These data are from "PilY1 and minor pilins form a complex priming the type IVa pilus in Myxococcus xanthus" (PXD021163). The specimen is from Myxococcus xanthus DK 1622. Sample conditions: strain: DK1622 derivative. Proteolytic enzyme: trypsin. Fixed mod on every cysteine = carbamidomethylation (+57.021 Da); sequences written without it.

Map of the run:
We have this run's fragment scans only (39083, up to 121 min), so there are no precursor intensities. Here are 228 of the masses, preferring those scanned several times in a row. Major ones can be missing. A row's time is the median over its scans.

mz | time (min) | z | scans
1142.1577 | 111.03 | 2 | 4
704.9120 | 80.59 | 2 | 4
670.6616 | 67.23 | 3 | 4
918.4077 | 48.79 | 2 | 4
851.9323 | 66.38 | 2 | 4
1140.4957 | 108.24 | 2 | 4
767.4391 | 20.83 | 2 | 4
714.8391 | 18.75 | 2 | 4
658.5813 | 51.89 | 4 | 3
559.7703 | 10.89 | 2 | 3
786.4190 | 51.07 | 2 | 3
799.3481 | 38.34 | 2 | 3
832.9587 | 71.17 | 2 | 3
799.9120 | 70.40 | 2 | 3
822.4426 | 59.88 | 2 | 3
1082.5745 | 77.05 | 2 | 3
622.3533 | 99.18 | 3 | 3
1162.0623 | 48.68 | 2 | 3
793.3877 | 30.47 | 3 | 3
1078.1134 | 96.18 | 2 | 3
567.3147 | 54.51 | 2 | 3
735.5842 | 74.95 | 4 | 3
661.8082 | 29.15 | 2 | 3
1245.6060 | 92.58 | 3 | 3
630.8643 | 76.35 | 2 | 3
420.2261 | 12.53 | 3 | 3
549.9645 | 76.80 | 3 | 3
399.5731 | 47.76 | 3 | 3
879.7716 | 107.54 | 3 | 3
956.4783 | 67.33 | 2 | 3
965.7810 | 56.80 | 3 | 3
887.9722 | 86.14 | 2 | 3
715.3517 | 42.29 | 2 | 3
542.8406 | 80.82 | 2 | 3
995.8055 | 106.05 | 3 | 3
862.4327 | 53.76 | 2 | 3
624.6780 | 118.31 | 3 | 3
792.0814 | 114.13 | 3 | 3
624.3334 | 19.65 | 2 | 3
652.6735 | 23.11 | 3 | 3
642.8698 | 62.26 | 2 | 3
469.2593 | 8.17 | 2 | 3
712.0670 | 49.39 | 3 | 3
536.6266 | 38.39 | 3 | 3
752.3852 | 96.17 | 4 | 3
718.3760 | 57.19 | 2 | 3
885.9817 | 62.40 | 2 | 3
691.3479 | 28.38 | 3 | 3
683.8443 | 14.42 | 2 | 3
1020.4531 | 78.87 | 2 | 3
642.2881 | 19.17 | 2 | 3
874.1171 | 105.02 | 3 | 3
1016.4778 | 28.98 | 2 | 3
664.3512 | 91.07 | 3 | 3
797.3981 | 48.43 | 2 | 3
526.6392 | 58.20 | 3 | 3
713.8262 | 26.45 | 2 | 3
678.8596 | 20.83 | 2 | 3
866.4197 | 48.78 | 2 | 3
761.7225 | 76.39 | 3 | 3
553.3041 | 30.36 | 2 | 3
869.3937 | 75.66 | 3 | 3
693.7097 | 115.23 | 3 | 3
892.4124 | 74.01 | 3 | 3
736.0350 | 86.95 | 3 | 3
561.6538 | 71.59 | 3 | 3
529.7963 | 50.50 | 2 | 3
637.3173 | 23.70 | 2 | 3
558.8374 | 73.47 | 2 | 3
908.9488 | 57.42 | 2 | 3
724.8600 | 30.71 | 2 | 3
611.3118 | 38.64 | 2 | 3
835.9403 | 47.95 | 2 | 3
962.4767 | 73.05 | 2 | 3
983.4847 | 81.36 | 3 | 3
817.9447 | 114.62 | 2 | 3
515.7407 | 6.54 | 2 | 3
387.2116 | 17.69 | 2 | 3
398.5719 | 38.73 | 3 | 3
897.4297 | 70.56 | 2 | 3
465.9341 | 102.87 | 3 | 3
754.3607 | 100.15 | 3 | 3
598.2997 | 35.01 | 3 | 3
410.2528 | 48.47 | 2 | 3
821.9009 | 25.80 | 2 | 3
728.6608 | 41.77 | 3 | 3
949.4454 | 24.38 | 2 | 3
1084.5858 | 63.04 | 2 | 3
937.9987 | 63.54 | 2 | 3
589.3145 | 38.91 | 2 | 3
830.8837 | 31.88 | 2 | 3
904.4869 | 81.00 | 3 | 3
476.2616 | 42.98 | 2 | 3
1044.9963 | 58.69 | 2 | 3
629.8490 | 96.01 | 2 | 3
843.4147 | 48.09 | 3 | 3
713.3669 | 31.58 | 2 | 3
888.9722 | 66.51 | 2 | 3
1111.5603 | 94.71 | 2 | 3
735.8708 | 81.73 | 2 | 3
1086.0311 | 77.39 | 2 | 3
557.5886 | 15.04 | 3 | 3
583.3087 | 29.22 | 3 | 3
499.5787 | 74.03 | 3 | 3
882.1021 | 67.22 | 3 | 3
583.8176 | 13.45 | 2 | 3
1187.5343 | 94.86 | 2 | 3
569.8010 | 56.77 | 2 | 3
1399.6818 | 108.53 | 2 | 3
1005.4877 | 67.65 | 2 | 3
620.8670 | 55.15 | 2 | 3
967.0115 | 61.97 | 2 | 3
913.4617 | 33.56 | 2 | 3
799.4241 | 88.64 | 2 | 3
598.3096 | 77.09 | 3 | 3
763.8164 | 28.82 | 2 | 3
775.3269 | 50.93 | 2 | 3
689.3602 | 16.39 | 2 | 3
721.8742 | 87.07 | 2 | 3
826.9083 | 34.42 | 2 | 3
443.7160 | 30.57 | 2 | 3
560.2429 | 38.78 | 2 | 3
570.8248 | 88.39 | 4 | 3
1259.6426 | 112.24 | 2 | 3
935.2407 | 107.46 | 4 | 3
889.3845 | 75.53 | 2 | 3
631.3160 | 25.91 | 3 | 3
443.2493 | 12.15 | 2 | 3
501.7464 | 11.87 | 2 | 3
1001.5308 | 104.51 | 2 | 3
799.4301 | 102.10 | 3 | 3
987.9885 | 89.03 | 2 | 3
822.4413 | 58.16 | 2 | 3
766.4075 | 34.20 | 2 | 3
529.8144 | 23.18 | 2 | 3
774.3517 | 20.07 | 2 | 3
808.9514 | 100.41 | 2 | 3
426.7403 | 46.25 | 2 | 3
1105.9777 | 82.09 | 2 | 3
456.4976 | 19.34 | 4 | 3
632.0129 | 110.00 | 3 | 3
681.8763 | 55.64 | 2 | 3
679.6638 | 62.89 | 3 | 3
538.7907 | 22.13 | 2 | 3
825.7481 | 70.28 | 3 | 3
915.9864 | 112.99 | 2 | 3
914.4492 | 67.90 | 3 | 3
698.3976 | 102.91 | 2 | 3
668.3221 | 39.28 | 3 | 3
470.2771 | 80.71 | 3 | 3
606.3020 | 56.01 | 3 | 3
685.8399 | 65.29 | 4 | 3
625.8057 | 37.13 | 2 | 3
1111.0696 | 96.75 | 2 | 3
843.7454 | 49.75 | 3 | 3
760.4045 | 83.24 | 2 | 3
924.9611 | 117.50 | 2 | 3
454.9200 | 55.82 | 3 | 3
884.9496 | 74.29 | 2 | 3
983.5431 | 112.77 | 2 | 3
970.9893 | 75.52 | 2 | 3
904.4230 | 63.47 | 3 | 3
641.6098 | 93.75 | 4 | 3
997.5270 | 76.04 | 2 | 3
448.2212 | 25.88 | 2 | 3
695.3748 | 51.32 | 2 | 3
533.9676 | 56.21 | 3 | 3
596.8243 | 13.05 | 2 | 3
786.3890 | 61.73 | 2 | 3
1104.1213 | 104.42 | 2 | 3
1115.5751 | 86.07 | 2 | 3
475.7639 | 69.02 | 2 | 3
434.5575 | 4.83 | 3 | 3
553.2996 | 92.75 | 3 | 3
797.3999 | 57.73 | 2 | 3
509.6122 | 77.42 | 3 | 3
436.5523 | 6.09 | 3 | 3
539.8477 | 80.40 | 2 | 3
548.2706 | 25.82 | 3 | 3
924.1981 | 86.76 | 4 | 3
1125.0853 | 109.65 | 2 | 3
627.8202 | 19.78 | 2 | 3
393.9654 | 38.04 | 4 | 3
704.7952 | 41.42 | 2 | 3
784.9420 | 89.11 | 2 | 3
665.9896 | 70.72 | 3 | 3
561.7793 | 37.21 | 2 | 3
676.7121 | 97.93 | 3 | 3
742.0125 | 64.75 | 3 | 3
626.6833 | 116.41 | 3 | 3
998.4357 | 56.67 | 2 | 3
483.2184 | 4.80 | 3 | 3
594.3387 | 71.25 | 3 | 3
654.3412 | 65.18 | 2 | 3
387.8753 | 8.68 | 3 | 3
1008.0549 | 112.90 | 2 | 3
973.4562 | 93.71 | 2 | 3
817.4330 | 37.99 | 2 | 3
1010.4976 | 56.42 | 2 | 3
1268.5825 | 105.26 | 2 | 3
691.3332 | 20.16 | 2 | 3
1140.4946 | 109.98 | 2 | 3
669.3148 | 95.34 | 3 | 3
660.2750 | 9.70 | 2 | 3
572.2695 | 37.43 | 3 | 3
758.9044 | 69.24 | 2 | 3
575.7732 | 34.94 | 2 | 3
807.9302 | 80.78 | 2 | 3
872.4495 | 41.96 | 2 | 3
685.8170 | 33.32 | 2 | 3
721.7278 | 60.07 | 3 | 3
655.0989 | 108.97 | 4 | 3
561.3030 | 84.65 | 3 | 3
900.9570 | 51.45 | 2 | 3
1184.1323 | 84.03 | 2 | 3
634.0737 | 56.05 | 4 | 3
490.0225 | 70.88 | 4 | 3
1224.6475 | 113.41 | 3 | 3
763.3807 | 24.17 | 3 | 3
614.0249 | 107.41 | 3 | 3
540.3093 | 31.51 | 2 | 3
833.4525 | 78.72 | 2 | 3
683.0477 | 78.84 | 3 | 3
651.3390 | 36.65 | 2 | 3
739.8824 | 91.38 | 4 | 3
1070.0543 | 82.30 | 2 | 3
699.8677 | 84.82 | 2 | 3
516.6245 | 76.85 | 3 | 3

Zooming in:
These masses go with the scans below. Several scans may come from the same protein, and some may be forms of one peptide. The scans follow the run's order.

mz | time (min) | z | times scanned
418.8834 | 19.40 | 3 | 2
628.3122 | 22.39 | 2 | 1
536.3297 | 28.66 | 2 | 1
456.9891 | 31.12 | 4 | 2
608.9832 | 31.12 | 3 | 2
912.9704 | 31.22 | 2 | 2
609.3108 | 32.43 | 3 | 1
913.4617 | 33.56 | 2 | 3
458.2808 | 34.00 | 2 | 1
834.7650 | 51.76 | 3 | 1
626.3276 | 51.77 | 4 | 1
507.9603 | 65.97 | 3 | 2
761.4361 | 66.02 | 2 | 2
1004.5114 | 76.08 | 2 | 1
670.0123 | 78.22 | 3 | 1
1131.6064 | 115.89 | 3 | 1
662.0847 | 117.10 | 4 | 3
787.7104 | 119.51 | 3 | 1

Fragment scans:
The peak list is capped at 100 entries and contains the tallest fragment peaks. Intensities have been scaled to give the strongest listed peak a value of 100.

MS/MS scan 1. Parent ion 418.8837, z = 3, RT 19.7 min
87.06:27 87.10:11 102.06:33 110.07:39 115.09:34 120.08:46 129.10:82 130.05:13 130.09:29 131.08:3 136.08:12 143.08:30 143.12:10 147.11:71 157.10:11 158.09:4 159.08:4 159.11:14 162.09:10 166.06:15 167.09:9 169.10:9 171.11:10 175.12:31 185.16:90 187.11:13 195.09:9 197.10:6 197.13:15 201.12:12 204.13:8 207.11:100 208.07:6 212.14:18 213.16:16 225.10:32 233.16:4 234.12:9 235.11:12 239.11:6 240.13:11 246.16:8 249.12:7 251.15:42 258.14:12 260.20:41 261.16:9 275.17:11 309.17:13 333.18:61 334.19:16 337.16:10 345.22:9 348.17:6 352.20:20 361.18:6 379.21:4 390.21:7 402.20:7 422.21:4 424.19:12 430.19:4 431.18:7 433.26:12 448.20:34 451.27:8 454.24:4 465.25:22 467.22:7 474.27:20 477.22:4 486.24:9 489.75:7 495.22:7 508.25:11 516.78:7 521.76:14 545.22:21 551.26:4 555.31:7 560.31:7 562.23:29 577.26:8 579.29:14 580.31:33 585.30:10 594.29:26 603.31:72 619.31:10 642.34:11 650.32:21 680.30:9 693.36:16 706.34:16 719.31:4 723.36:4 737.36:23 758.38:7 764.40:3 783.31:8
Proposed sequence: IHTVELNDGEK
Match confidence: high, 99%
Protein: Malate dehydrogenase (mdh, Q6ZZC6)
Assigned peaks:
147.11  y1
333.18  y3
167.09  y3^2
448.20  y4
251.15  b2
352.20  b3
451.27  b4
580.31  b5
129.10  y1-18
130.09  y1-17
258.14  y2-18
430.19  y4-18
431.18  y4-17
545.22  y5-17
334.19  b3-18
433.26  b4-18
467.22  internal HTVE
87.06  immonium N
102.06  immonium E
110.07  immonium H
Probably mixed in: VSAAFADR, 2+, precursor 418.72. Ions: y1 175.12, b2 187.11, y3 361.18, y4 508.25, y5 579.29, y6 650.32, y7 737.36

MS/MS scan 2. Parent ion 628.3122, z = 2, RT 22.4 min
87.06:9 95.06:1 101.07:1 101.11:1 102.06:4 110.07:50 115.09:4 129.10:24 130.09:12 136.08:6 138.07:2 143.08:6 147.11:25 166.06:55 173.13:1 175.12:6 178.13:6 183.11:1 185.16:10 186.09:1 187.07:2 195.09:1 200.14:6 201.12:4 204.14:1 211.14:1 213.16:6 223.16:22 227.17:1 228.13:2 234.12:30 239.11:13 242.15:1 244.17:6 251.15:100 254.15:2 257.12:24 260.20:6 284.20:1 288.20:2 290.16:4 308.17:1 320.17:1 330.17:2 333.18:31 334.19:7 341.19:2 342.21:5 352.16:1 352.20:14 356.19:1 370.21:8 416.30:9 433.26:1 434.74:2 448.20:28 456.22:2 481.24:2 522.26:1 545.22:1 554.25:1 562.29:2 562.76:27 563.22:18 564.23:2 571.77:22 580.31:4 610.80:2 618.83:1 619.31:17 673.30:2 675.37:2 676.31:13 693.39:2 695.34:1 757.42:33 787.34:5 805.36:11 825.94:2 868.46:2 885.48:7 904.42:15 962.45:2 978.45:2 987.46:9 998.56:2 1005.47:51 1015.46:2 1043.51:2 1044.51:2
Against scan 1, the neutral mass is about 0.98 Da heavier. Shared peaks include scan 1's b2, b3, b5, y1, y3 and y4.
Proposed sequence: IHTVELN[Deamidated]DGEK
Match confidence: high, 99%
Protein: Malate dehydrogenase (mdh, Q6ZZC6)
Assigned peaks:
147.11  y1
333.18  y3
448.20  y4
676.31  y6
805.36  y7
904.42  y8
1005.47  y9
571.77  y10^2
251.15  b2
352.20  b3
580.31  b5
693.39  b6
129.10  y1-18
130.09  y1-17
545.22  y5-18
787.34  y7-18
987.46  y9-18
562.76  y10-18^2
334.19  b3-18
433.26  b4-18
562.29  b5-18
675.37  b6-18
962.45  b9-18
223.16  a2
619.31  precursor-18^2
173.13  internal TV-28
183.11  internal TV-18
187.07  internal GE
201.12  internal TV
239.11  internal HT
330.17  internal TVE
101.11  immonium K
102.06  immonium E
110.07  immonium H

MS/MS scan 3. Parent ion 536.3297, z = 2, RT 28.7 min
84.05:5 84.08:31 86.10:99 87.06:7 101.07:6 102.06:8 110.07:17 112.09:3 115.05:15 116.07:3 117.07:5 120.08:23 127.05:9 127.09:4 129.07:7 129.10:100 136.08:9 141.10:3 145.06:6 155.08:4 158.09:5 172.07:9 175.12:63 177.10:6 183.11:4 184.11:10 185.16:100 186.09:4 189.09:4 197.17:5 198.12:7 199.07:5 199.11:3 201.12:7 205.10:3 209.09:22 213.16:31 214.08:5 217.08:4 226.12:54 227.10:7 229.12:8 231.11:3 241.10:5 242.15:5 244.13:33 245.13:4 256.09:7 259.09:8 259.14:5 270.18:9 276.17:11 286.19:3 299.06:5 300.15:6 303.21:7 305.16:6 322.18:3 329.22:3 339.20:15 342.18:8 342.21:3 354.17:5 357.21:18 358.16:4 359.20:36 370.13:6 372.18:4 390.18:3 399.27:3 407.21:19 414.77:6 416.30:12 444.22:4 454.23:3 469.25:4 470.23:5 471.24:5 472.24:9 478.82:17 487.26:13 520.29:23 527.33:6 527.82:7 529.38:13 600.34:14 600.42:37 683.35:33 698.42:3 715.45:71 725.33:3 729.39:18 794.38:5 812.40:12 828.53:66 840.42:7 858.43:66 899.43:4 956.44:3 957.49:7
Proposed sequence: DKLDAIIKR
Match confidence: high, 99%
Protein: Malate dehydrogenase (mdh, Q6ZZC6)
Assigned peaks:
175.12  y1
303.21  y2
416.30  y3
529.38  y4
600.42  y5
715.45  y6
828.53  y7
414.77  y7^2
478.82  y8^2
244.13  b2
357.21  b3
472.24  b4
158.09  y1-17
286.19  y2-17
399.27  y3-17
698.42  y6-17
226.12  b2-18
227.10  b2-17
339.20  b3-18
454.23  b4-18
329.22  a3
527.33  precursor-18^2
300.15  internal LDA
84.08  immonium K-17
86.10  immonium L/I
112.09  immonium R-17

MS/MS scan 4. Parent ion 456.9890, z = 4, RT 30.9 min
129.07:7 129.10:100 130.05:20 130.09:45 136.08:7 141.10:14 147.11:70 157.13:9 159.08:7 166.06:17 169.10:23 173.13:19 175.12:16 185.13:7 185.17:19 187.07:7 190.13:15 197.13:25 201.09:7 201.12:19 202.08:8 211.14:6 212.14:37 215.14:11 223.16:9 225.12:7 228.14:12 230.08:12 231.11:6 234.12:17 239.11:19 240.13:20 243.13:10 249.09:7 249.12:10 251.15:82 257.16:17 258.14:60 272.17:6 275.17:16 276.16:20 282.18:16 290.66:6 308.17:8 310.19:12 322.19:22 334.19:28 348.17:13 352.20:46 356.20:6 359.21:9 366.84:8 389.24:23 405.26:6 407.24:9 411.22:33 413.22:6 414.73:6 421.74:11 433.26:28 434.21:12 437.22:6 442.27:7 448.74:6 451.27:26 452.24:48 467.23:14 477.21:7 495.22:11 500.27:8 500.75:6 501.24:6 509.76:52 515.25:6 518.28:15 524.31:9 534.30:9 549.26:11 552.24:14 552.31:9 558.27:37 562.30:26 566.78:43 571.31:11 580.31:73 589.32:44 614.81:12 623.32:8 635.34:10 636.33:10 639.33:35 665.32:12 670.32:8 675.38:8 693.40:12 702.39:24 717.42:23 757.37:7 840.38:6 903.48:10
Relative to scan 1, the neutral mass is about 570.30 Da heavier. The peaks in common include scan 1's b2, b3, b4, b5 and y1. Shifted by that mass, divided by the ion's charge: that scan's y3 to 903.48 (y8 here), y3^2 to 452.24 (y8^2 here).
Proposed sequence: IHTVELNDGEKAELEK
Match confidence: high, 99%
Protein: Malate dehydrogenase (mdh, Q6ZZC6)
Assigned peaks:
147.11  y1
276.16  y2
389.24  y3
518.28  y4
589.32  y5
717.42  y6
359.21  y6^2
903.48  y8
452.24  y8^2
509.76  y9^2
566.78  y10^2
623.32  y11^2
251.15  b2
352.20  b3
451.27  b4
580.31  b5
290.66  b5^2
693.40  b6
129.10  y1-18
130.09  y1-17
258.14  y2-18
500.27  y4-18
571.31  y5-18
414.73  y7-18^2
500.75  y9-18^2
501.24  y9-17^2
558.27  y10-17^2
614.81  y11-17^2
334.19  b3-18
433.26  b4-18
562.30  b5-18
675.38  b6-18
223.16  a2
552.31  a5
159.08  internal GE-28
173.13  internal TV-28
187.07  internal GE
201.09  internal AE
201.12  internal TV
202.08  internal ND-28
215.14  internal EL-28
225.12  internal EL-18
228.14  internal LN
230.08  internal ND
239.11  internal HT
243.13  internal EL
442.27  internal KAEL
467.23  internal HTVE

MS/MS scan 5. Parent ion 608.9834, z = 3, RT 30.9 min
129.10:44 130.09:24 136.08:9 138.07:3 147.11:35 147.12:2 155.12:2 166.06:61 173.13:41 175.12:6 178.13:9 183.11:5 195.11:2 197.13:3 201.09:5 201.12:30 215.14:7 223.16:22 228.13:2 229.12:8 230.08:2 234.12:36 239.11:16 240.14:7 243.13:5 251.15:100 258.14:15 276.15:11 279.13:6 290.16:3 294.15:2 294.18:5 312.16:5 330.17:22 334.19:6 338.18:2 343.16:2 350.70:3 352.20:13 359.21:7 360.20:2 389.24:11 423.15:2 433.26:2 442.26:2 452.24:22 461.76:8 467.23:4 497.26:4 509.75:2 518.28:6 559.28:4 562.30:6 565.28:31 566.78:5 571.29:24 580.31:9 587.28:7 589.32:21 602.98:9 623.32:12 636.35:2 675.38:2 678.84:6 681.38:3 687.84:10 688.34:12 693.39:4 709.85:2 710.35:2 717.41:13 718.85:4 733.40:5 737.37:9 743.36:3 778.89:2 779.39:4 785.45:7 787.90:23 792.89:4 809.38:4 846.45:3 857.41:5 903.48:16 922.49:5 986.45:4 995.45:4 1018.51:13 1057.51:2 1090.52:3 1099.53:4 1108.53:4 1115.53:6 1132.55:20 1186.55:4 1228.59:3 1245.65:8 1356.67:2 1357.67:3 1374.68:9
The same neutral mass as scan 4, in a different charge state and at about the same time. Recurring here: that scan's y5, y6, y6^2, y8, y8^2, y9^2, y10^2 and y11^2.
Proposed sequence: IHTVELNDGEKAELEK
Match confidence: high, 99%
Protein: Malate dehydrogenase (mdh, Q6ZZC6)
Assigned peaks:
147.11  y1
276.15  y2
389.24  y3
518.28  y4
589.32  y5
717.41  y6
359.21  y6^2
846.45  y7
903.48  y8
452.24  y8^2
1018.51  y9
509.75  y9^2
1132.55  y10
566.78  y10^2
623.32  y11^2
1374.68  y12
687.84  y12^2
737.37  y13^2
787.90  y14^2
571.29  y15^3
251.15  b2
352.20  b3
580.31  b5
693.39  b6
1108.53  b10
718.85  b13^2
129.10  y1-18
130.09  y1-17
258.14  y2-18
350.70  y6-17^2
1115.53  y10-17
1356.67  y12-18
678.84  y12-18^2
778.89  y14-18^2
779.39  y14-17^2
334.19  b3-18
433.26  b4-18
562.30  b5-18
675.38  b6-18
1090.52  b10-18
709.85  b13-18^2
223.16  a2
602.98  precursor-18^3
173.13  internal TV-28
183.11  internal TV-18
201.09  internal AE
201.12  internal TV
215.14  internal EL-28
228.13  internal LN
229.12  internal VE
230.08  internal ND
239.11  internal HT
243.13  internal EL
312.16  internal TVE-18
330.17  internal TVE
338.18  internal HTV
343.16  internal LND
442.26  internal KAEL
467.23  internal HTVE
688.34  y12^2 13C
710.35  b13-18^2 13C

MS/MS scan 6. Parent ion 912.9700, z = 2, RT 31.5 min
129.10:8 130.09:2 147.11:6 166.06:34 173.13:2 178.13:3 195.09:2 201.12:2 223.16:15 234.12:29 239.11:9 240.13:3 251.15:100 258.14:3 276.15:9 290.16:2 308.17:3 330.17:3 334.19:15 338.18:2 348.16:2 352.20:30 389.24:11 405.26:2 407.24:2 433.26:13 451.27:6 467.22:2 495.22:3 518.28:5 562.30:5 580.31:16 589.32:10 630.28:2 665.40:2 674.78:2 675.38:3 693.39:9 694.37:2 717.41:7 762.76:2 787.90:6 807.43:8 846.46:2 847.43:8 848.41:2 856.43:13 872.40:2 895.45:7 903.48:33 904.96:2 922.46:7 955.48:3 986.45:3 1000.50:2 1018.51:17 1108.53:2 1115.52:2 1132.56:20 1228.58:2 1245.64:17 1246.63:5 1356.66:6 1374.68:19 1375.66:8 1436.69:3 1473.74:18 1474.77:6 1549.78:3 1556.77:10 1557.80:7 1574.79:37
The same neutral mass as scan 4, at another charge. The peaks in common include scan 4's b6, y1, y2, y3, y4, y5, y6 and y8.
Proposed sequence: IHTVELNDGEKAELEK
Match confidence: high, 99%
Protein: Malate dehydrogenase (mdh, Q6ZZC6)
Assigned peaks:
147.11  y1
276.15  y2
389.24  y3
518.28  y4
589.32  y5
717.41  y6
846.46  y7
903.48  y8
1018.51  y9
1132.56  y10
1245.64  y11
1374.68  y12
1473.74  y13
1574.79  y14
787.90  y14^2
856.43  y15^2
251.15  b2
352.20  b3
451.27  b4
580.31  b5
693.39  b6
807.43  b7
922.46  b8
1108.53  b10
1436.69  b13
1549.78  b14
129.10  y1-18
130.09  y1-17
258.14  y2-18
1000.50  y9-18
1115.52  y10-17
1356.66  y12-18
1556.77  y14-18
847.43  y15-18^2
334.19  b3-18
433.26  b4-18
562.30  b5-18
675.38  b6-18
223.16  a2
665.40  a6
173.13  internal TV-28
201.12  internal TV
239.11  internal HT
330.17  internal TVE
338.18  internal HTV
467.22  internal HTVE

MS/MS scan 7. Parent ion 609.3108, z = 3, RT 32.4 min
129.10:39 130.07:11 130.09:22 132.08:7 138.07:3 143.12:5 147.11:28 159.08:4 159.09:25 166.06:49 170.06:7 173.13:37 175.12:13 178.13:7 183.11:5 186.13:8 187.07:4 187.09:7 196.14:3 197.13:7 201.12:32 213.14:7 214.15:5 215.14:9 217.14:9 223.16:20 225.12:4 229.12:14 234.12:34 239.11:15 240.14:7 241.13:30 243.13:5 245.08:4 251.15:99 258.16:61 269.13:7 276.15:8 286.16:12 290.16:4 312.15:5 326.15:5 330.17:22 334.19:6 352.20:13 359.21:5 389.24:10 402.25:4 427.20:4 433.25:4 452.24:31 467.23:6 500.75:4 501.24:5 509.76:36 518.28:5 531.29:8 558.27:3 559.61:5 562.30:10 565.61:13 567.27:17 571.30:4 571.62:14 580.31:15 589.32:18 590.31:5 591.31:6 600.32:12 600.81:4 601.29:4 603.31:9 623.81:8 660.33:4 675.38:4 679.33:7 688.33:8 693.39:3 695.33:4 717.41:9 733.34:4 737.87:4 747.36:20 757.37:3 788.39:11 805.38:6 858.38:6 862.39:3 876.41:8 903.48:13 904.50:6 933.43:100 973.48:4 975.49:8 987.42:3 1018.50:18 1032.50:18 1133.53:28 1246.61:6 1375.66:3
Compared with scan 5, the neutral mass is about 0.98 Da heavier. The peaks in common include that scan's y4, y5, y6, y6^2, y8, y8^2, y9 and y9^2. Moved by the same mass, divided by the ion's charge: that scan's y10 to 1133.53, y10^2 to 567.27, y11^2 to 623.81, y12 to 1375.66, y12^2 to 688.33.
Proposed sequence: IHTVELN[Deamidated]DGEKAELEK
Match confidence: high, 99%
Protein: Malate dehydrogenase (mdh, Q6ZZC6)
Assigned peaks:
147.11  y1
276.15  y2
389.24  y3
518.28  y4
589.32  y5
717.41  y6
359.21  y6^2
903.48  y8
452.24  y8^2
1018.50  y9
509.76  y9^2
1133.53  y10
567.27  y10^2
1246.61  y11
623.81  y11^2
1375.66  y12
688.33  y12^2
737.87  y13^2
788.39  y14^2
571.62  y15^3
251.15  b2
352.20  b3
580.31  b5
693.39  b6
129.10  y1-18
130.09  y1-17
286.16  y5-18^2
500.75  y9-18^2
501.24  y9-17^2
558.27  y10-18^2
679.33  y12-18^2
334.19  b3-18
433.25  b4-18
562.30  b5-18
675.38  b6-18
223.16  a2
603.31  precursor-18^3
312.15  internal TVE-18
330.17  internal TVE
467.23  internal HTVE

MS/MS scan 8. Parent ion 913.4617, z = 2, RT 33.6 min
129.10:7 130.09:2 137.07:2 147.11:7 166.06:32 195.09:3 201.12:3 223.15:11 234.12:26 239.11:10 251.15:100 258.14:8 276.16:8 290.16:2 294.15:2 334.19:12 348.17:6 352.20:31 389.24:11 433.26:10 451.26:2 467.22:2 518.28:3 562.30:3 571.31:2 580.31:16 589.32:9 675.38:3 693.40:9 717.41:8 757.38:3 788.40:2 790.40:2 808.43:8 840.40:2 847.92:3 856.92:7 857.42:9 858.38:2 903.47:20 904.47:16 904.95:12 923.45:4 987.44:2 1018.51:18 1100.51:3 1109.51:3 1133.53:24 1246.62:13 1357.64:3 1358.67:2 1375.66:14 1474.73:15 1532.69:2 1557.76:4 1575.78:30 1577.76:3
The same neutral mass as scan 7, at another charge. Recurring here: scan 7's y5, y6, y8, y9, y10, y11, y12 and y14^2.
Proposed sequence: IHTVELN[Deamidated]DGEKAELEK
Match confidence: high, 99%
Protein: Malate dehydrogenase (mdh, Q6ZZC6)
Assigned peaks:
147.11  y1
276.16  y2
389.24  y3
518.28  y4
589.32  y5
717.41  y6
903.47  y8
1018.51  y9
1133.53  y10
1246.62  y11
1375.66  y12
1474.73  y13
1575.78  y14
788.40  y14^2
856.92  y15^2
251.15  b2
352.20  b3
451.26  b4
580.31  b5
693.40  b6
808.43  b7
923.45  b8
1109.51  b10
129.10  y1-18
130.09  y1-17
258.14  y2-18
571.31  y5-18
1357.64  y12-18
1557.76  y14-18
847.92  y15-18^2
334.19  b3-18
433.26  b4-18
562.30  b5-18
675.38  b6-18
790.40  b7-18
223.15  a2
904.47  precursor-18^2
904.95  precursor-17^2
201.12  internal TV
239.11  internal HT
467.22  internal HTVE
857.42  y15^2 13C

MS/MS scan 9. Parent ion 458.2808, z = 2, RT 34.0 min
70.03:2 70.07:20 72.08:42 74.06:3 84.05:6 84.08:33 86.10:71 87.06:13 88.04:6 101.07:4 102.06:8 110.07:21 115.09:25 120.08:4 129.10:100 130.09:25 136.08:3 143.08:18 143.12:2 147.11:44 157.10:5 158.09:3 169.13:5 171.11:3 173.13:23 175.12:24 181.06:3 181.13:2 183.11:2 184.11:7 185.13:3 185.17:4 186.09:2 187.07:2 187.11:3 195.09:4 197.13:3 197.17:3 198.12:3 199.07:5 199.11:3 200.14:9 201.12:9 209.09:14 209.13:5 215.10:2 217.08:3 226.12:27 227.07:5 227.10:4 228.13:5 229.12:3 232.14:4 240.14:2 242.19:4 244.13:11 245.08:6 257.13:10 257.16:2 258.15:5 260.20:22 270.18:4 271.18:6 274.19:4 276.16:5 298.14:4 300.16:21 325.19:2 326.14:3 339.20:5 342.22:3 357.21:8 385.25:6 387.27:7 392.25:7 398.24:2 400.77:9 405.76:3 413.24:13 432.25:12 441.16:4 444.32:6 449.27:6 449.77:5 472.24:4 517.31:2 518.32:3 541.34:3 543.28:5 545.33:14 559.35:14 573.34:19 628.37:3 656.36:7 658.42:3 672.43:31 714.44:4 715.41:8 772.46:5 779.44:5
Compared with scan 3, the neutral mass is about 156.10 Da lighter. The peaks in common include that scan's b2, b3 and b4. Shifted by that mass: that scan's y2 to 147.11 (y1 here), y3 to 260.20 (y2 here), y5 to 444.32 (y4 here), y6 to 559.35 (y5 here), y7 to 672.43 (y6 here).
Proposed sequence: DKLDAIIK
Match confidence: high, 99%
Protein: Malate dehydrogenase (mdh, Q6ZZC6)
Assigned peaks:
147.11  y1
260.20  y2
444.32  y4
559.35  y5
672.43  y6
400.77  y7^2
244.13  b2
357.21  b3
472.24  b4
543.28  b5
656.36  b6
129.10  y1-18
130.09  y1-17
242.19  y2-18
392.25  y7-17^2
226.12  b2-18
227.10  b2-17
339.20  b3-18
88.04  a1
449.27  precursor-18^2
449.77  precursor-17^2
300.16  internal LDA
413.24  internal LDAI
84.08  immonium K-17
86.10  immonium L/I

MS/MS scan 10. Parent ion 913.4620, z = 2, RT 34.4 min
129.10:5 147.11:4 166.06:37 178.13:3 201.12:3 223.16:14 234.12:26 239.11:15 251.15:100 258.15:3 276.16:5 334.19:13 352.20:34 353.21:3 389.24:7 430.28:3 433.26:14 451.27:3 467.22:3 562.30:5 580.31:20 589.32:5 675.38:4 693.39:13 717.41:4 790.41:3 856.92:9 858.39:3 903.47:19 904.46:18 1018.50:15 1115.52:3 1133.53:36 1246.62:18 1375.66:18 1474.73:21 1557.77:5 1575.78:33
The same precursor as scan 8. Recurring here: that scan's y8, y9, y10, y11, y12, y13, y14 and y15^2.
Proposed sequence: IHTVELN[Deamidated]DGEKAELEK
Match confidence: high, 99%
Protein: Malate dehydrogenase (mdh, Q6ZZC6)
Assigned peaks:
147.11  y1
276.16  y2
389.24  y3
589.32  y5
717.41  y6
903.47  y8
1018.50  y9
1133.53  y10
1246.62  y11
1375.66  y12
1474.73  y13
1575.78  y14
856.92  y15^2
251.15  b2
352.20  b3
451.27  b4
580.31  b5
693.39  b6
129.10  y1-18
258.15  y2-18
1115.52  y10-18
1557.77  y14-18
334.19  b3-18
433.26  b4-18
562.30  b5-18
675.38  b6-18
790.41  b7-18
223.16  a2
904.46  precursor-18^2
201.12  internal TV
239.11  internal HT
467.22  internal HTVE

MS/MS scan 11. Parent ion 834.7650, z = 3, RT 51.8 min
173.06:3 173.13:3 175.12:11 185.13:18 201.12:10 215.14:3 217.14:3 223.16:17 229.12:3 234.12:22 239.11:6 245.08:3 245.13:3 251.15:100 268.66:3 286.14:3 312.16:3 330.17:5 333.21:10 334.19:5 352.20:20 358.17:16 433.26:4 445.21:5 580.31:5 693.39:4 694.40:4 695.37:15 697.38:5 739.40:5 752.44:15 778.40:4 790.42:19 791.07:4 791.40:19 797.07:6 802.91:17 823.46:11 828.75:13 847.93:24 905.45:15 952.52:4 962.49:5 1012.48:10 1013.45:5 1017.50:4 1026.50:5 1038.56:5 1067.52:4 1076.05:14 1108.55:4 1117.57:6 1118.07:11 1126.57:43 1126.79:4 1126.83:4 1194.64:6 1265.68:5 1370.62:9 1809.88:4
Compared with scan 7, the neutral mass is about 676.36 Da heavier. Recurring here: that scan's b2, b3, b5 and b6. Moved by the same mass, divided by the ion's charge: that scan's y1 to 823.46 (y7 here), y2 to 952.52 (y8 here), y4 to 1194.64 (y10 here), y5 to 1265.68 (y11 here), y6^2 to 697.38 (y12^2 here).
Proposed sequence: IHTVELN[Deamidated]DGEKAELEKSFQSVK
Match confidence: high, 99%
Protein: Malate dehydrogenase (mdh, Q6ZZC6)
Assigned peaks:
333.21  y3
695.37  y6
823.46  y7
952.52  y8
1194.64  y10
1265.68  y11
697.38  y12^2
790.42  y14^2
847.93  y15^2
1809.88  y16
905.45  y16^2
1026.50  y18^2
1076.05  y19^2
1126.57  y20^2
797.07  y21^3
251.15  b2
352.20  b3
580.31  b5
693.39  b6
1017.50  y18-18^2
1067.52  y19-17^2
1117.57  y20-18^2
1118.07  y20-17^2
334.19  b3-18
433.26  b4-18
791.40  b7-17
223.16  a2
828.75  precursor-18^3
173.06  internal DG
173.13  internal TV-28
201.12  internal TV
229.12  internal VE
239.11  internal HT
312.16  internal TVE-18
330.17  internal TVE

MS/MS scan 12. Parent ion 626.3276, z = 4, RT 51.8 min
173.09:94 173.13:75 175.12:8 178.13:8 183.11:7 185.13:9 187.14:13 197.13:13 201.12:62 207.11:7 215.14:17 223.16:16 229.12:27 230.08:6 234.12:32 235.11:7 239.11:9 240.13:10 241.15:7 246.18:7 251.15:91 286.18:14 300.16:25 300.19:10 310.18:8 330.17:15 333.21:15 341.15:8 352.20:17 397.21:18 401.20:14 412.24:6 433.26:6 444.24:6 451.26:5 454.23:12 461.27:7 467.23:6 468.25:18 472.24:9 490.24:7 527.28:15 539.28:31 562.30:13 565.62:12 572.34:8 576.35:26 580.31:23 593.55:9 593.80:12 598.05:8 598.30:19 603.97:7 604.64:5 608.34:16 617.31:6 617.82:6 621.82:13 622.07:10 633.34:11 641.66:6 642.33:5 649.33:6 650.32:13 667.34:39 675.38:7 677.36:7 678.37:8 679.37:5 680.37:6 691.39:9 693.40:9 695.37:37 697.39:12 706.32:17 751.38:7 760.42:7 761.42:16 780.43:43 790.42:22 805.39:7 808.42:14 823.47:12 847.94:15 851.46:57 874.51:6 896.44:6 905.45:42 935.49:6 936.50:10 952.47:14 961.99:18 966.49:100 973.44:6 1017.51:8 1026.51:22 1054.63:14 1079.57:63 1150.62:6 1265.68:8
Same neutral mass as scan 11, in a different charge state and at about the same time. The peaks in common include scan 11's y6, y7, y11, y12^2, y14^2, y15^2, y16^2 and y18^2.
Proposed sequence: IHTVELN[Deamidated]DGEKAELEKSFQSVK
Match confidence: fairly high, 85%
Other contenders: something else [very low, 15%]
Protein: Malate dehydrogenase (mdh, Q6ZZC6)
Assigned peaks:
246.18  y2
333.21  y3
461.27  y4
608.34  y5
695.37  y6
823.47  y7
412.24  y7^2
1265.68  y11
633.34  y11^2
697.39  y12^2
790.42  y14^2
527.28  y14^3
847.94  y15^2
565.62  y15^3
905.45  y16^2
603.97  y16^3
961.99  y17^2
641.66  y17^3
1026.51  y18^2
751.38  y20^3
598.05  y21^4
251.15  b2
352.20  b3
451.26  b4
580.31  b5
693.40  b6
808.42  b7
444.24  y4-17
677.36  y6-18
935.49  y8-17
468.25  y8-17^2
896.44  y16-18^2
1017.51  y18-18^2
433.26  b4-18
562.30  b5-18
675.38  b6-18
223.16  a2
780.43  a7
621.82  precursor-18^4
330.17  internal TVE
467.23  internal HTVE
598.30  y21^4 13C
622.07  precursor-18^4 13C

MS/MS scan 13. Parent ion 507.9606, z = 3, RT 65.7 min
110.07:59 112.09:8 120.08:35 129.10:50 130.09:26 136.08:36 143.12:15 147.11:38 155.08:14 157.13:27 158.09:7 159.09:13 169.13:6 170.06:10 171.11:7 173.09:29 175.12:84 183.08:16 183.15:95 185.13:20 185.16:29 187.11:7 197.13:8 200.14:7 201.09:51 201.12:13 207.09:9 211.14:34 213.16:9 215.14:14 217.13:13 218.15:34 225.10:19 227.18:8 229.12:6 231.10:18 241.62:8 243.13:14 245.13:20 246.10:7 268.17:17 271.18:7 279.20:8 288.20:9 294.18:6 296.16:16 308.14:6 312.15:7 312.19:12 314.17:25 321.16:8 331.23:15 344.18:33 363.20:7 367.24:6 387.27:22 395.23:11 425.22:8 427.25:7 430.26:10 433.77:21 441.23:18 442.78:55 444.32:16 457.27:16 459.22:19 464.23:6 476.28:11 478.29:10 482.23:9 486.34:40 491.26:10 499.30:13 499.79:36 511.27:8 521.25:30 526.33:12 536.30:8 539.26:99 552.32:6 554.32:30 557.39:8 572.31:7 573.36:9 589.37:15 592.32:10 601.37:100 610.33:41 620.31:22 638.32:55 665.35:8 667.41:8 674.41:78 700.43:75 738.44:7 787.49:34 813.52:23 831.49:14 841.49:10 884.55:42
Proposed sequence: HSTVGGVPLTELIAK
Match confidence: high, 99%
Protein: Malate dehydrogenase (mdh, Q6ZZC6)
Assigned peaks:
147.11  y1
218.15  y2
331.23  y3
444.32  y4
573.36  y5
674.41  y6
787.49  y7
884.55  y8
442.78  y8^2
225.10  b2
425.22  b4
482.23  b5
241.62  b5^2
539.26  b6
638.32  b7
129.10  y1-18
130.09  y1-17
200.14  y2-18
201.12  y2-17
433.77  y8-18^2
207.09  b2-18
308.14  b3-18
464.23  b5-18
521.25  b6-18
620.31  b7-18
511.27  a6
610.33  a7
294.18  internal PLT-18
312.19  internal PLT
344.18  internal LTE
367.24  internal GVPL
427.25  internal ELIA
441.23  internal PLTE
457.27  internal LTEL
554.32  internal PLTEL
667.41  internal PLTELI
110.07  immonium H

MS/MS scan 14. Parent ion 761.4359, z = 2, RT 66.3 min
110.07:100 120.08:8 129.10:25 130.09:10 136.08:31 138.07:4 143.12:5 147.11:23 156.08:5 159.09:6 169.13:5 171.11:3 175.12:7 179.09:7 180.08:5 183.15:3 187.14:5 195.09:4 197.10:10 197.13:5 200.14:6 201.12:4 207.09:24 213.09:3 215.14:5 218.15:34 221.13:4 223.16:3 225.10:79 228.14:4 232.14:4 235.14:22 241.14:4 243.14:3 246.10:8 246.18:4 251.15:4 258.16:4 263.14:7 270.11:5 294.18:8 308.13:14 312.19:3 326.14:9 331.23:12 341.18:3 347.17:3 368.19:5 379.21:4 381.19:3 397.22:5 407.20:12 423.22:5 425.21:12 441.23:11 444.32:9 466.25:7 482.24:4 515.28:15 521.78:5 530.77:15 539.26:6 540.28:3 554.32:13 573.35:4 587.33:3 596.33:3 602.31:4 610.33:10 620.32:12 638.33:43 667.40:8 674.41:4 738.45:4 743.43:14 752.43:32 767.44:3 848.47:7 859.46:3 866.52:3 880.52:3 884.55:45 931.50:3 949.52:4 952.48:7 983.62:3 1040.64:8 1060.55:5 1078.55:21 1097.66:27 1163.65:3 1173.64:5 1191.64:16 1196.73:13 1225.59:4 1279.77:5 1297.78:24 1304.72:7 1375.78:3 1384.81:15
Same neutral mass as scan 13, in a different charge state. The peaks in common include that scan's b6, b7, y1, y2, y3, y4, y6 and y8.
Proposed sequence: HSTVGGVPLTELIAK
Match confidence: high, 99%
Protein: Malate dehydrogenase (mdh, Q6ZZC6)
Assigned peaks:
147.11  y1
218.15  y2
331.23  y3
444.32  y4
674.41  y6
884.55  y8
983.62  y9
1040.64  y10
1097.66  y11
1196.73  y12
1297.78  y13
1384.81  y14
225.10  b2
326.14  b3
425.21  b4
482.24  b5
539.26  b6
638.33  b7
368.19  b8^2
848.47  b9
949.52  b10
1078.55  b11
1191.64  b12
596.33  b12^2
1304.72  b13
129.10  y1-18
130.09  y1-17
200.14  y2-18
201.12  y2-17
1279.77  y13-18
207.09  b2-18
308.13  b3-18
407.20  b4-18
620.32  b7-18
931.50  b10-18
466.25  b10-18^2
1060.55  b11-18
530.77  b11-18^2
1173.64  b12-18
197.10  a2
397.22  a4
610.33  a7
1163.65  a12
752.43  precursor-18^2
169.13  internal VP-28
187.14  internal LT-28
197.13  internal VP
215.14  internal LT
243.14  internal EL
294.18  internal PLT-18
312.19  internal PLT
441.23  internal PLTE
554.32  internal PLTEL
667.40  internal PLTELI
110.07  immonium H

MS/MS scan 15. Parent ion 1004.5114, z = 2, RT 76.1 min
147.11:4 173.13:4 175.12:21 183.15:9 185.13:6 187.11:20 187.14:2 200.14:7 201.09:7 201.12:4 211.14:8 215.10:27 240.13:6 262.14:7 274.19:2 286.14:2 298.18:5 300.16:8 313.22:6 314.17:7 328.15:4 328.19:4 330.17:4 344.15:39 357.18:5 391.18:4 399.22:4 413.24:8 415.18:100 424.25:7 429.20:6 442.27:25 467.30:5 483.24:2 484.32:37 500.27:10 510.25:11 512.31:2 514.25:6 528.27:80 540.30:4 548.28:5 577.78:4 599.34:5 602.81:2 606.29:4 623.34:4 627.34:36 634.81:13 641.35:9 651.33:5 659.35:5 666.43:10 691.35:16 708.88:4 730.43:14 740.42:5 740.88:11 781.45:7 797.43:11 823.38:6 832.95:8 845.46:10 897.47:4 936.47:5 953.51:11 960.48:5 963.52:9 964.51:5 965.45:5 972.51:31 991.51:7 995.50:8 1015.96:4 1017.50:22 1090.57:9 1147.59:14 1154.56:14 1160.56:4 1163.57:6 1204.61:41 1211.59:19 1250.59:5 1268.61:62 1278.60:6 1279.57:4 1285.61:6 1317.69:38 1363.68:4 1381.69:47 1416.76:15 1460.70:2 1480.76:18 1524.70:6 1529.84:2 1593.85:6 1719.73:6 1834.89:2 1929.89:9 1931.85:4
Proposed sequence: DVEALVLGGHGDDM[Oxidation]VPLVR
Match confidence: high, 99%
Protein: Malate dehydrogenase (mdh, Q6ZZC6)
Assigned peaks:
175.12  y1
274.19  y2
484.32  y4
730.43  y6
845.46  y7
960.48  y8
1017.50  y9
1154.56  y10
577.78  y10^2
1211.59  y11
606.29  y11^2
1268.61  y12
634.81  y12^2
1381.69  y13
691.35  y13^2
1480.76  y14
740.88  y14^2
1593.85  y15
832.95  y16^2
897.47  y17^2
215.10  b2
344.15  b3
415.18  b4
528.27  b5
627.34  b6
740.42  b7
991.51  b10
1163.57  b12
1278.60  b13
1524.70  b15
467.30  y4-17
666.43  y6-64
953.51  y9-64
1090.57  y10-64
1147.59  y11-64
1204.61  y12-64
1250.59  y12-18
602.81  y12-64^2
1317.69  y13-64
1363.68  y13-18
659.35  y13-64^2
1416.76  y14-64
1529.84  y15-64
510.25  b5-18
1460.70  b15-64
187.11  a2
500.27  a5
599.34  a6
972.51  precursor-64^2
995.50  precursor-18^2
183.15  internal PL-28
201.09  internal EA
211.14  internal PL
300.16  internal VEA
314.17  internal EAL
413.24  internal VEAL
Probably mixed in: IAKEPISLETPIGEEEDSHLGDFIEDK, 3+, precursor 1004.50. Ions: y1 147.11, b2 185.13, y2 262.14, b3 313.22, y3 391.18, b4 442.27, y5 651.33, y7 823.38, y8 936.47, y10 1160.56, y15 1719.73

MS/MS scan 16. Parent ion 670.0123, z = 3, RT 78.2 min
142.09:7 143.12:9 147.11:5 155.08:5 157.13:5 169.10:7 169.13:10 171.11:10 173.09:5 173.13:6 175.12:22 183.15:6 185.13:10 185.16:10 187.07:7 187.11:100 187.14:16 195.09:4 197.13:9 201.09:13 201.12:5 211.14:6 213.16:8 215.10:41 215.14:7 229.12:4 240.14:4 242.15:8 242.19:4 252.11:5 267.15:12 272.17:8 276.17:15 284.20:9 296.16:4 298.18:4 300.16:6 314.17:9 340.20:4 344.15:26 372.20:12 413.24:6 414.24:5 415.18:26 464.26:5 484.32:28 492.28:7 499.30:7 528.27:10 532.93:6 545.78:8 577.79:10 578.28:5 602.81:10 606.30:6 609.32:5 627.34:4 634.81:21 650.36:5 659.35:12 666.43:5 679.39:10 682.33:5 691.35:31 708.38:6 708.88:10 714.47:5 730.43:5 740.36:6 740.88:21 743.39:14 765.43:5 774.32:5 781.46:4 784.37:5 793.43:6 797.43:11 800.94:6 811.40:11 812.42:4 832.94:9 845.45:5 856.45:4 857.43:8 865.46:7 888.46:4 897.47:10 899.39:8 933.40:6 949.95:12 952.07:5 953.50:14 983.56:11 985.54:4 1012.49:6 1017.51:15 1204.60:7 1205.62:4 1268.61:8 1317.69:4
The same neutral mass as scan 15, in a different charge state, but 2 min later. Shared peaks include that scan's y10^2, y11^2, y12, y12^2, y13^2, y14^2, y16^2 and y17^2.
Proposed sequence: DVEALVLGGHGDDM[Oxidation]VPLVR
Match confidence: high, 99%
Protein: Malate dehydrogenase (mdh, Q6ZZC6)
Assigned peaks:
175.12  y1
484.32  y4
730.43  y6
845.45  y7
1017.51  y9
577.79  y10^2
606.30  y11^2
1268.61  y12
634.81  y12^2
691.35  y13^2
740.88  y14^2
832.94  y16^2
897.47  y17^2
215.10  b2
344.15  b3
415.18  b4
528.27  b5
627.34  b6
666.43  y6-64
781.46  y7-64
953.50  y9-64
545.78  y10-64^2
1204.60  y12-64
602.81  y12-64^2
1317.69  y13-64
659.35  y13-64^2
708.88  y14-64^2
800.94  y16-64^2
865.46  y17-64^2
888.46  y17-18^2
609.32  b6-18
187.11  a2
143.12  internal LG-28
157.13  internal AL-28
169.13  internal VP-28
171.11  internal LG
173.09  internal EA-28
183.15  internal PL-28
185.13  internal AL
185.16  internal LV-28
195.09  internal GH
197.13  internal VP
201.09  internal EA
201.12  internal VE-28
211.14  internal PL
213.16  internal LV
229.12  internal VE
252.11  internal GGH
284.20  internal ALV
296.16  internal EAL-18
300.16  internal VEA
314.17  internal EAL
413.24  internal VEAL

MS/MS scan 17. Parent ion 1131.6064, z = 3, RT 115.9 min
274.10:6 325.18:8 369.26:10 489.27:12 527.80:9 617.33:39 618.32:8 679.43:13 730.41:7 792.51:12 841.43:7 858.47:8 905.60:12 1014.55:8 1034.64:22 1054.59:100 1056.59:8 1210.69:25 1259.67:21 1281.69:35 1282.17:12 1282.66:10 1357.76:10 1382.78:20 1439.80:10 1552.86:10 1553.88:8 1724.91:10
Proposed sequence: RVLPAAALLEGQYGIN[Deamidated]GYFFGVPVQIGAGGVEK via the M+1 peak
Match confidence: fairly high, 85%
Other contenders: something else [very low, 15%]
Protein: Malate dehydrogenase (mdh, Q6ZZC6)
Assigned peaks:
489.27  y5
617.33  y7
730.41  y8
858.47  y9
1054.59  y11
527.80  y11^2
1210.69  y13
1357.76  y14
369.26  b3
679.43  b7
792.51  b8
905.60  b9
1034.64  b10
1382.78  b13
1439.80  b14
1552.86  b15
1724.91  b17
841.43  y9-17
325.18  internal PVQ

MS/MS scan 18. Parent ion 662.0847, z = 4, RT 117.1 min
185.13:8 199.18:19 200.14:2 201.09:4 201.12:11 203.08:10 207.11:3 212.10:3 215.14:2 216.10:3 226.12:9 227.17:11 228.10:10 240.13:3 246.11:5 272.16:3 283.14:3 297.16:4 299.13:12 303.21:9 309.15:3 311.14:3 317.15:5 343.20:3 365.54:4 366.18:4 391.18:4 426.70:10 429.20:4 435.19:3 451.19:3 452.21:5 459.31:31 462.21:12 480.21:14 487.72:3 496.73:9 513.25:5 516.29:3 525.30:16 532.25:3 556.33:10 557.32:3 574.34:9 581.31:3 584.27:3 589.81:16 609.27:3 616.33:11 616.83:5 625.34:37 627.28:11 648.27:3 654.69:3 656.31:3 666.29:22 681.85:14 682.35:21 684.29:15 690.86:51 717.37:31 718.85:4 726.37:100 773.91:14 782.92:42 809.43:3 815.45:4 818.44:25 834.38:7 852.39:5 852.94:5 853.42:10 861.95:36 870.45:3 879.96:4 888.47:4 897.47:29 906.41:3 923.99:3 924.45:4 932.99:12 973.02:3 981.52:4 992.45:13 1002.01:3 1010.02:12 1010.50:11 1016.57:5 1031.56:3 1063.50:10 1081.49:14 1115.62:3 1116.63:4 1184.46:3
Proposed sequence: TGSAYFGPAASAIAMAESFLQDRKR
Match confidence: high, 99%
Protein: Malate dehydrogenase (mdh, Q6ZZC6)
Assigned peaks:
303.21  y2
459.31  y3
574.34  y4
525.30  y8^2
589.81  y9^2
625.34  y10^2
690.86  y11^2
726.37  y12^2
782.92  y13^2
818.44  y14^2
861.95  y15^2
897.47  y16^2
932.99  y17^2
981.52  y18^2
654.69  y18^3
1010.02  y19^2
246.11  b3
317.15  b4
480.21  b5
627.28  b6
684.29  b7
852.39  b9
1081.49  b12
556.33  y4-18
557.32  y4-17
516.29  y8-18^2
616.33  y10-18^2
616.83  y10-17^2
681.85  y11-18^2
682.35  y11-17^2
717.37  y12-18^2
773.91  y13-18^2
809.43  y14-18^2
852.94  y15-18^2
888.47  y16-18^2
923.99  y17-18^2
228.10  b3-18
299.13  b4-18
609.27  b6-18
666.29  b7-18
834.38  b9-18
992.45  b11-18
1063.50  b12-18
452.21  a5
656.31  a7
185.13  internal AI
201.09  internal AE
203.08  internal AM
216.10  internal GSA
226.12  internal GPA
240.13  internal PAA
272.16  internal SAI
283.14  internal YF-28
297.16  internal GPAA
311.14  internal YF
343.20  internal ASAI
435.19  internal AESF

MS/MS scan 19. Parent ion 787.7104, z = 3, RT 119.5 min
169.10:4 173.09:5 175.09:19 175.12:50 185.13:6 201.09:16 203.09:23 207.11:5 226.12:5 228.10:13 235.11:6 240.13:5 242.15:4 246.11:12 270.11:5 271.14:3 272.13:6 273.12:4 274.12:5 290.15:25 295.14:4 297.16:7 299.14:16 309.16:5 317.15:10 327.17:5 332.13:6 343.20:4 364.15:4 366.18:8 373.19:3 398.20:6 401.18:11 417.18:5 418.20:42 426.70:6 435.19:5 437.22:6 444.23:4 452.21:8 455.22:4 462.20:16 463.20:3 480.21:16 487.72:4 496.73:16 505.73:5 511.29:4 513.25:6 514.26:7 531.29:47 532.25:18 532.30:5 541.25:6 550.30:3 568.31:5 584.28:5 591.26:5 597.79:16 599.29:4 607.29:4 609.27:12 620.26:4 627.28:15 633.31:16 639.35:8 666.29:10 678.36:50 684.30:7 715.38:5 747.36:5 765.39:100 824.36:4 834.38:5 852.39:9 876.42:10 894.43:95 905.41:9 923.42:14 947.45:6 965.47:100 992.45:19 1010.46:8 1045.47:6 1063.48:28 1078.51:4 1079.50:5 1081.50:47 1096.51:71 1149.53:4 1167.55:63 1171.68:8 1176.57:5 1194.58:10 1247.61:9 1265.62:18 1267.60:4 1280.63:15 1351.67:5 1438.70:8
Against scan 18, the neutral mass is about 284.20 Da lighter. Recurring here: scan 18's b3, b4, b5, b6, b7, b9 and b12. Shifted by that mass, divided by the ion's charge: that scan's y3 to 175.12 (y1 here), y4 to 290.15 (y2 here), y12^2 to 584.28 (y10^2 here).
Proposed sequence: TGSAYFGPAASAIAMAESFLQDR
Match confidence: high, 99%
Protein: Malate dehydrogenase (mdh, Q6ZZC6)
Assigned peaks:
175.12  y1
290.15  y2
418.20  y3
531.29  y4
678.36  y5
765.39  y6
894.43  y7
965.47  y8
1096.51  y9
1167.55  y10
584.28  y10^2
1280.63  y11
1351.67  y12
1438.70  y13
246.11  b3
317.15  b4
480.21  b5
627.28  b6
684.30  b7
852.39  b9
923.42  b10
1010.46  b11
1081.50  b12
1194.58  b13
1265.62  b14
273.12  y2-17
401.18  y3-17
514.26  y4-17
876.42  y7-18
947.45  y8-18
1078.51  y9-18
1149.53  y10-18
228.10  b3-18
299.14  b4-18
462.20  b5-18
609.27  b6-18
666.29  b7-18
834.38  b9-18
905.41  b10-18
992.45  b11-18
1063.48  b12-18
1176.57  b13-18
1247.61  b14-18
452.21  a5
599.29  a6
169.10  internal PA
173.09  internal AE-28
175.09  internal AM-28
185.13  internal AI
201.09  internal AE
203.09  internal AM
207.11  internal AY-28
226.12  internal GPA
235.11  internal AY
240.13  internal PAA
242.15  internal LQ
274.12  internal AMA
297.16  internal GPAA
327.17  internal PAAS
332.13  internal MAE
343.20  internal ASAI
364.15  internal ESF
373.19  internal FGPA
398.20  internal PAASA
435.19  internal AESF
511.29  internal PAASAI

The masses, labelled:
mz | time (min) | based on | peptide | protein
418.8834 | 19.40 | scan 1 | IHTVELNDGEK | mdh
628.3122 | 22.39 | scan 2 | IHTVELN[Deamidated]DGEK | mdh
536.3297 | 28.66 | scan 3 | DKLDAIIKR | mdh
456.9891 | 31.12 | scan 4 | IHTVELNDGEKAELEK | mdh
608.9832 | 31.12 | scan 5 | IHTVELNDGEKAELEK | mdh
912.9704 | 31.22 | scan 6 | IHTVELNDGEKAELEK | mdh
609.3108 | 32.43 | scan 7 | IHTVELN[Deamidated]DGEKAELEK | mdh
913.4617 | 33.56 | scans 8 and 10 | IHTVELN[Deamidated]DGEKAELEK | mdh
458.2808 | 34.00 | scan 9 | DKLDAIIK | mdh
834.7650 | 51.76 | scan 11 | IHTVELN[Deamidated]DGEKAELEKSFQSVK | mdh
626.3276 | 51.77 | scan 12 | IHTVELN[Deamidated]DGEKAELEKSFQSVK | mdh
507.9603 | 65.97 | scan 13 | HSTVGGVPLTELIAK | mdh
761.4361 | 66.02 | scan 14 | HSTVGGVPLTELIAK | mdh
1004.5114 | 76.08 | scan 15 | DVEALVLGGHGDDM[Oxidation]VPLVR | mdh
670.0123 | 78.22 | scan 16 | DVEALVLGGHGDDM[Oxidation]VPLVR | mdh
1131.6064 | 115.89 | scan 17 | RVLPAAALLEGQYGIN[Deamidated]GYFFGVPVQIGAGGVEK via the M+1 peak | mdh
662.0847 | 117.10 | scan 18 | TGSAYFGPAASAIAMAESFLQDRKR | mdh
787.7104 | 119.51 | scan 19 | TGSAYFGPAASAIAMAESFLQDR | mdh

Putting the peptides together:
- Scans 1, 2, 3, 4, 5, 6, 7, 8, 9, 10, 11, 12, 13, 14, 15, 16, 17, 18 and 19: 10 peptides of Malate dehydrogenase (mdh, Q6ZZC6). These scans cover residues 172-214 and 228-306 of its 314 residues.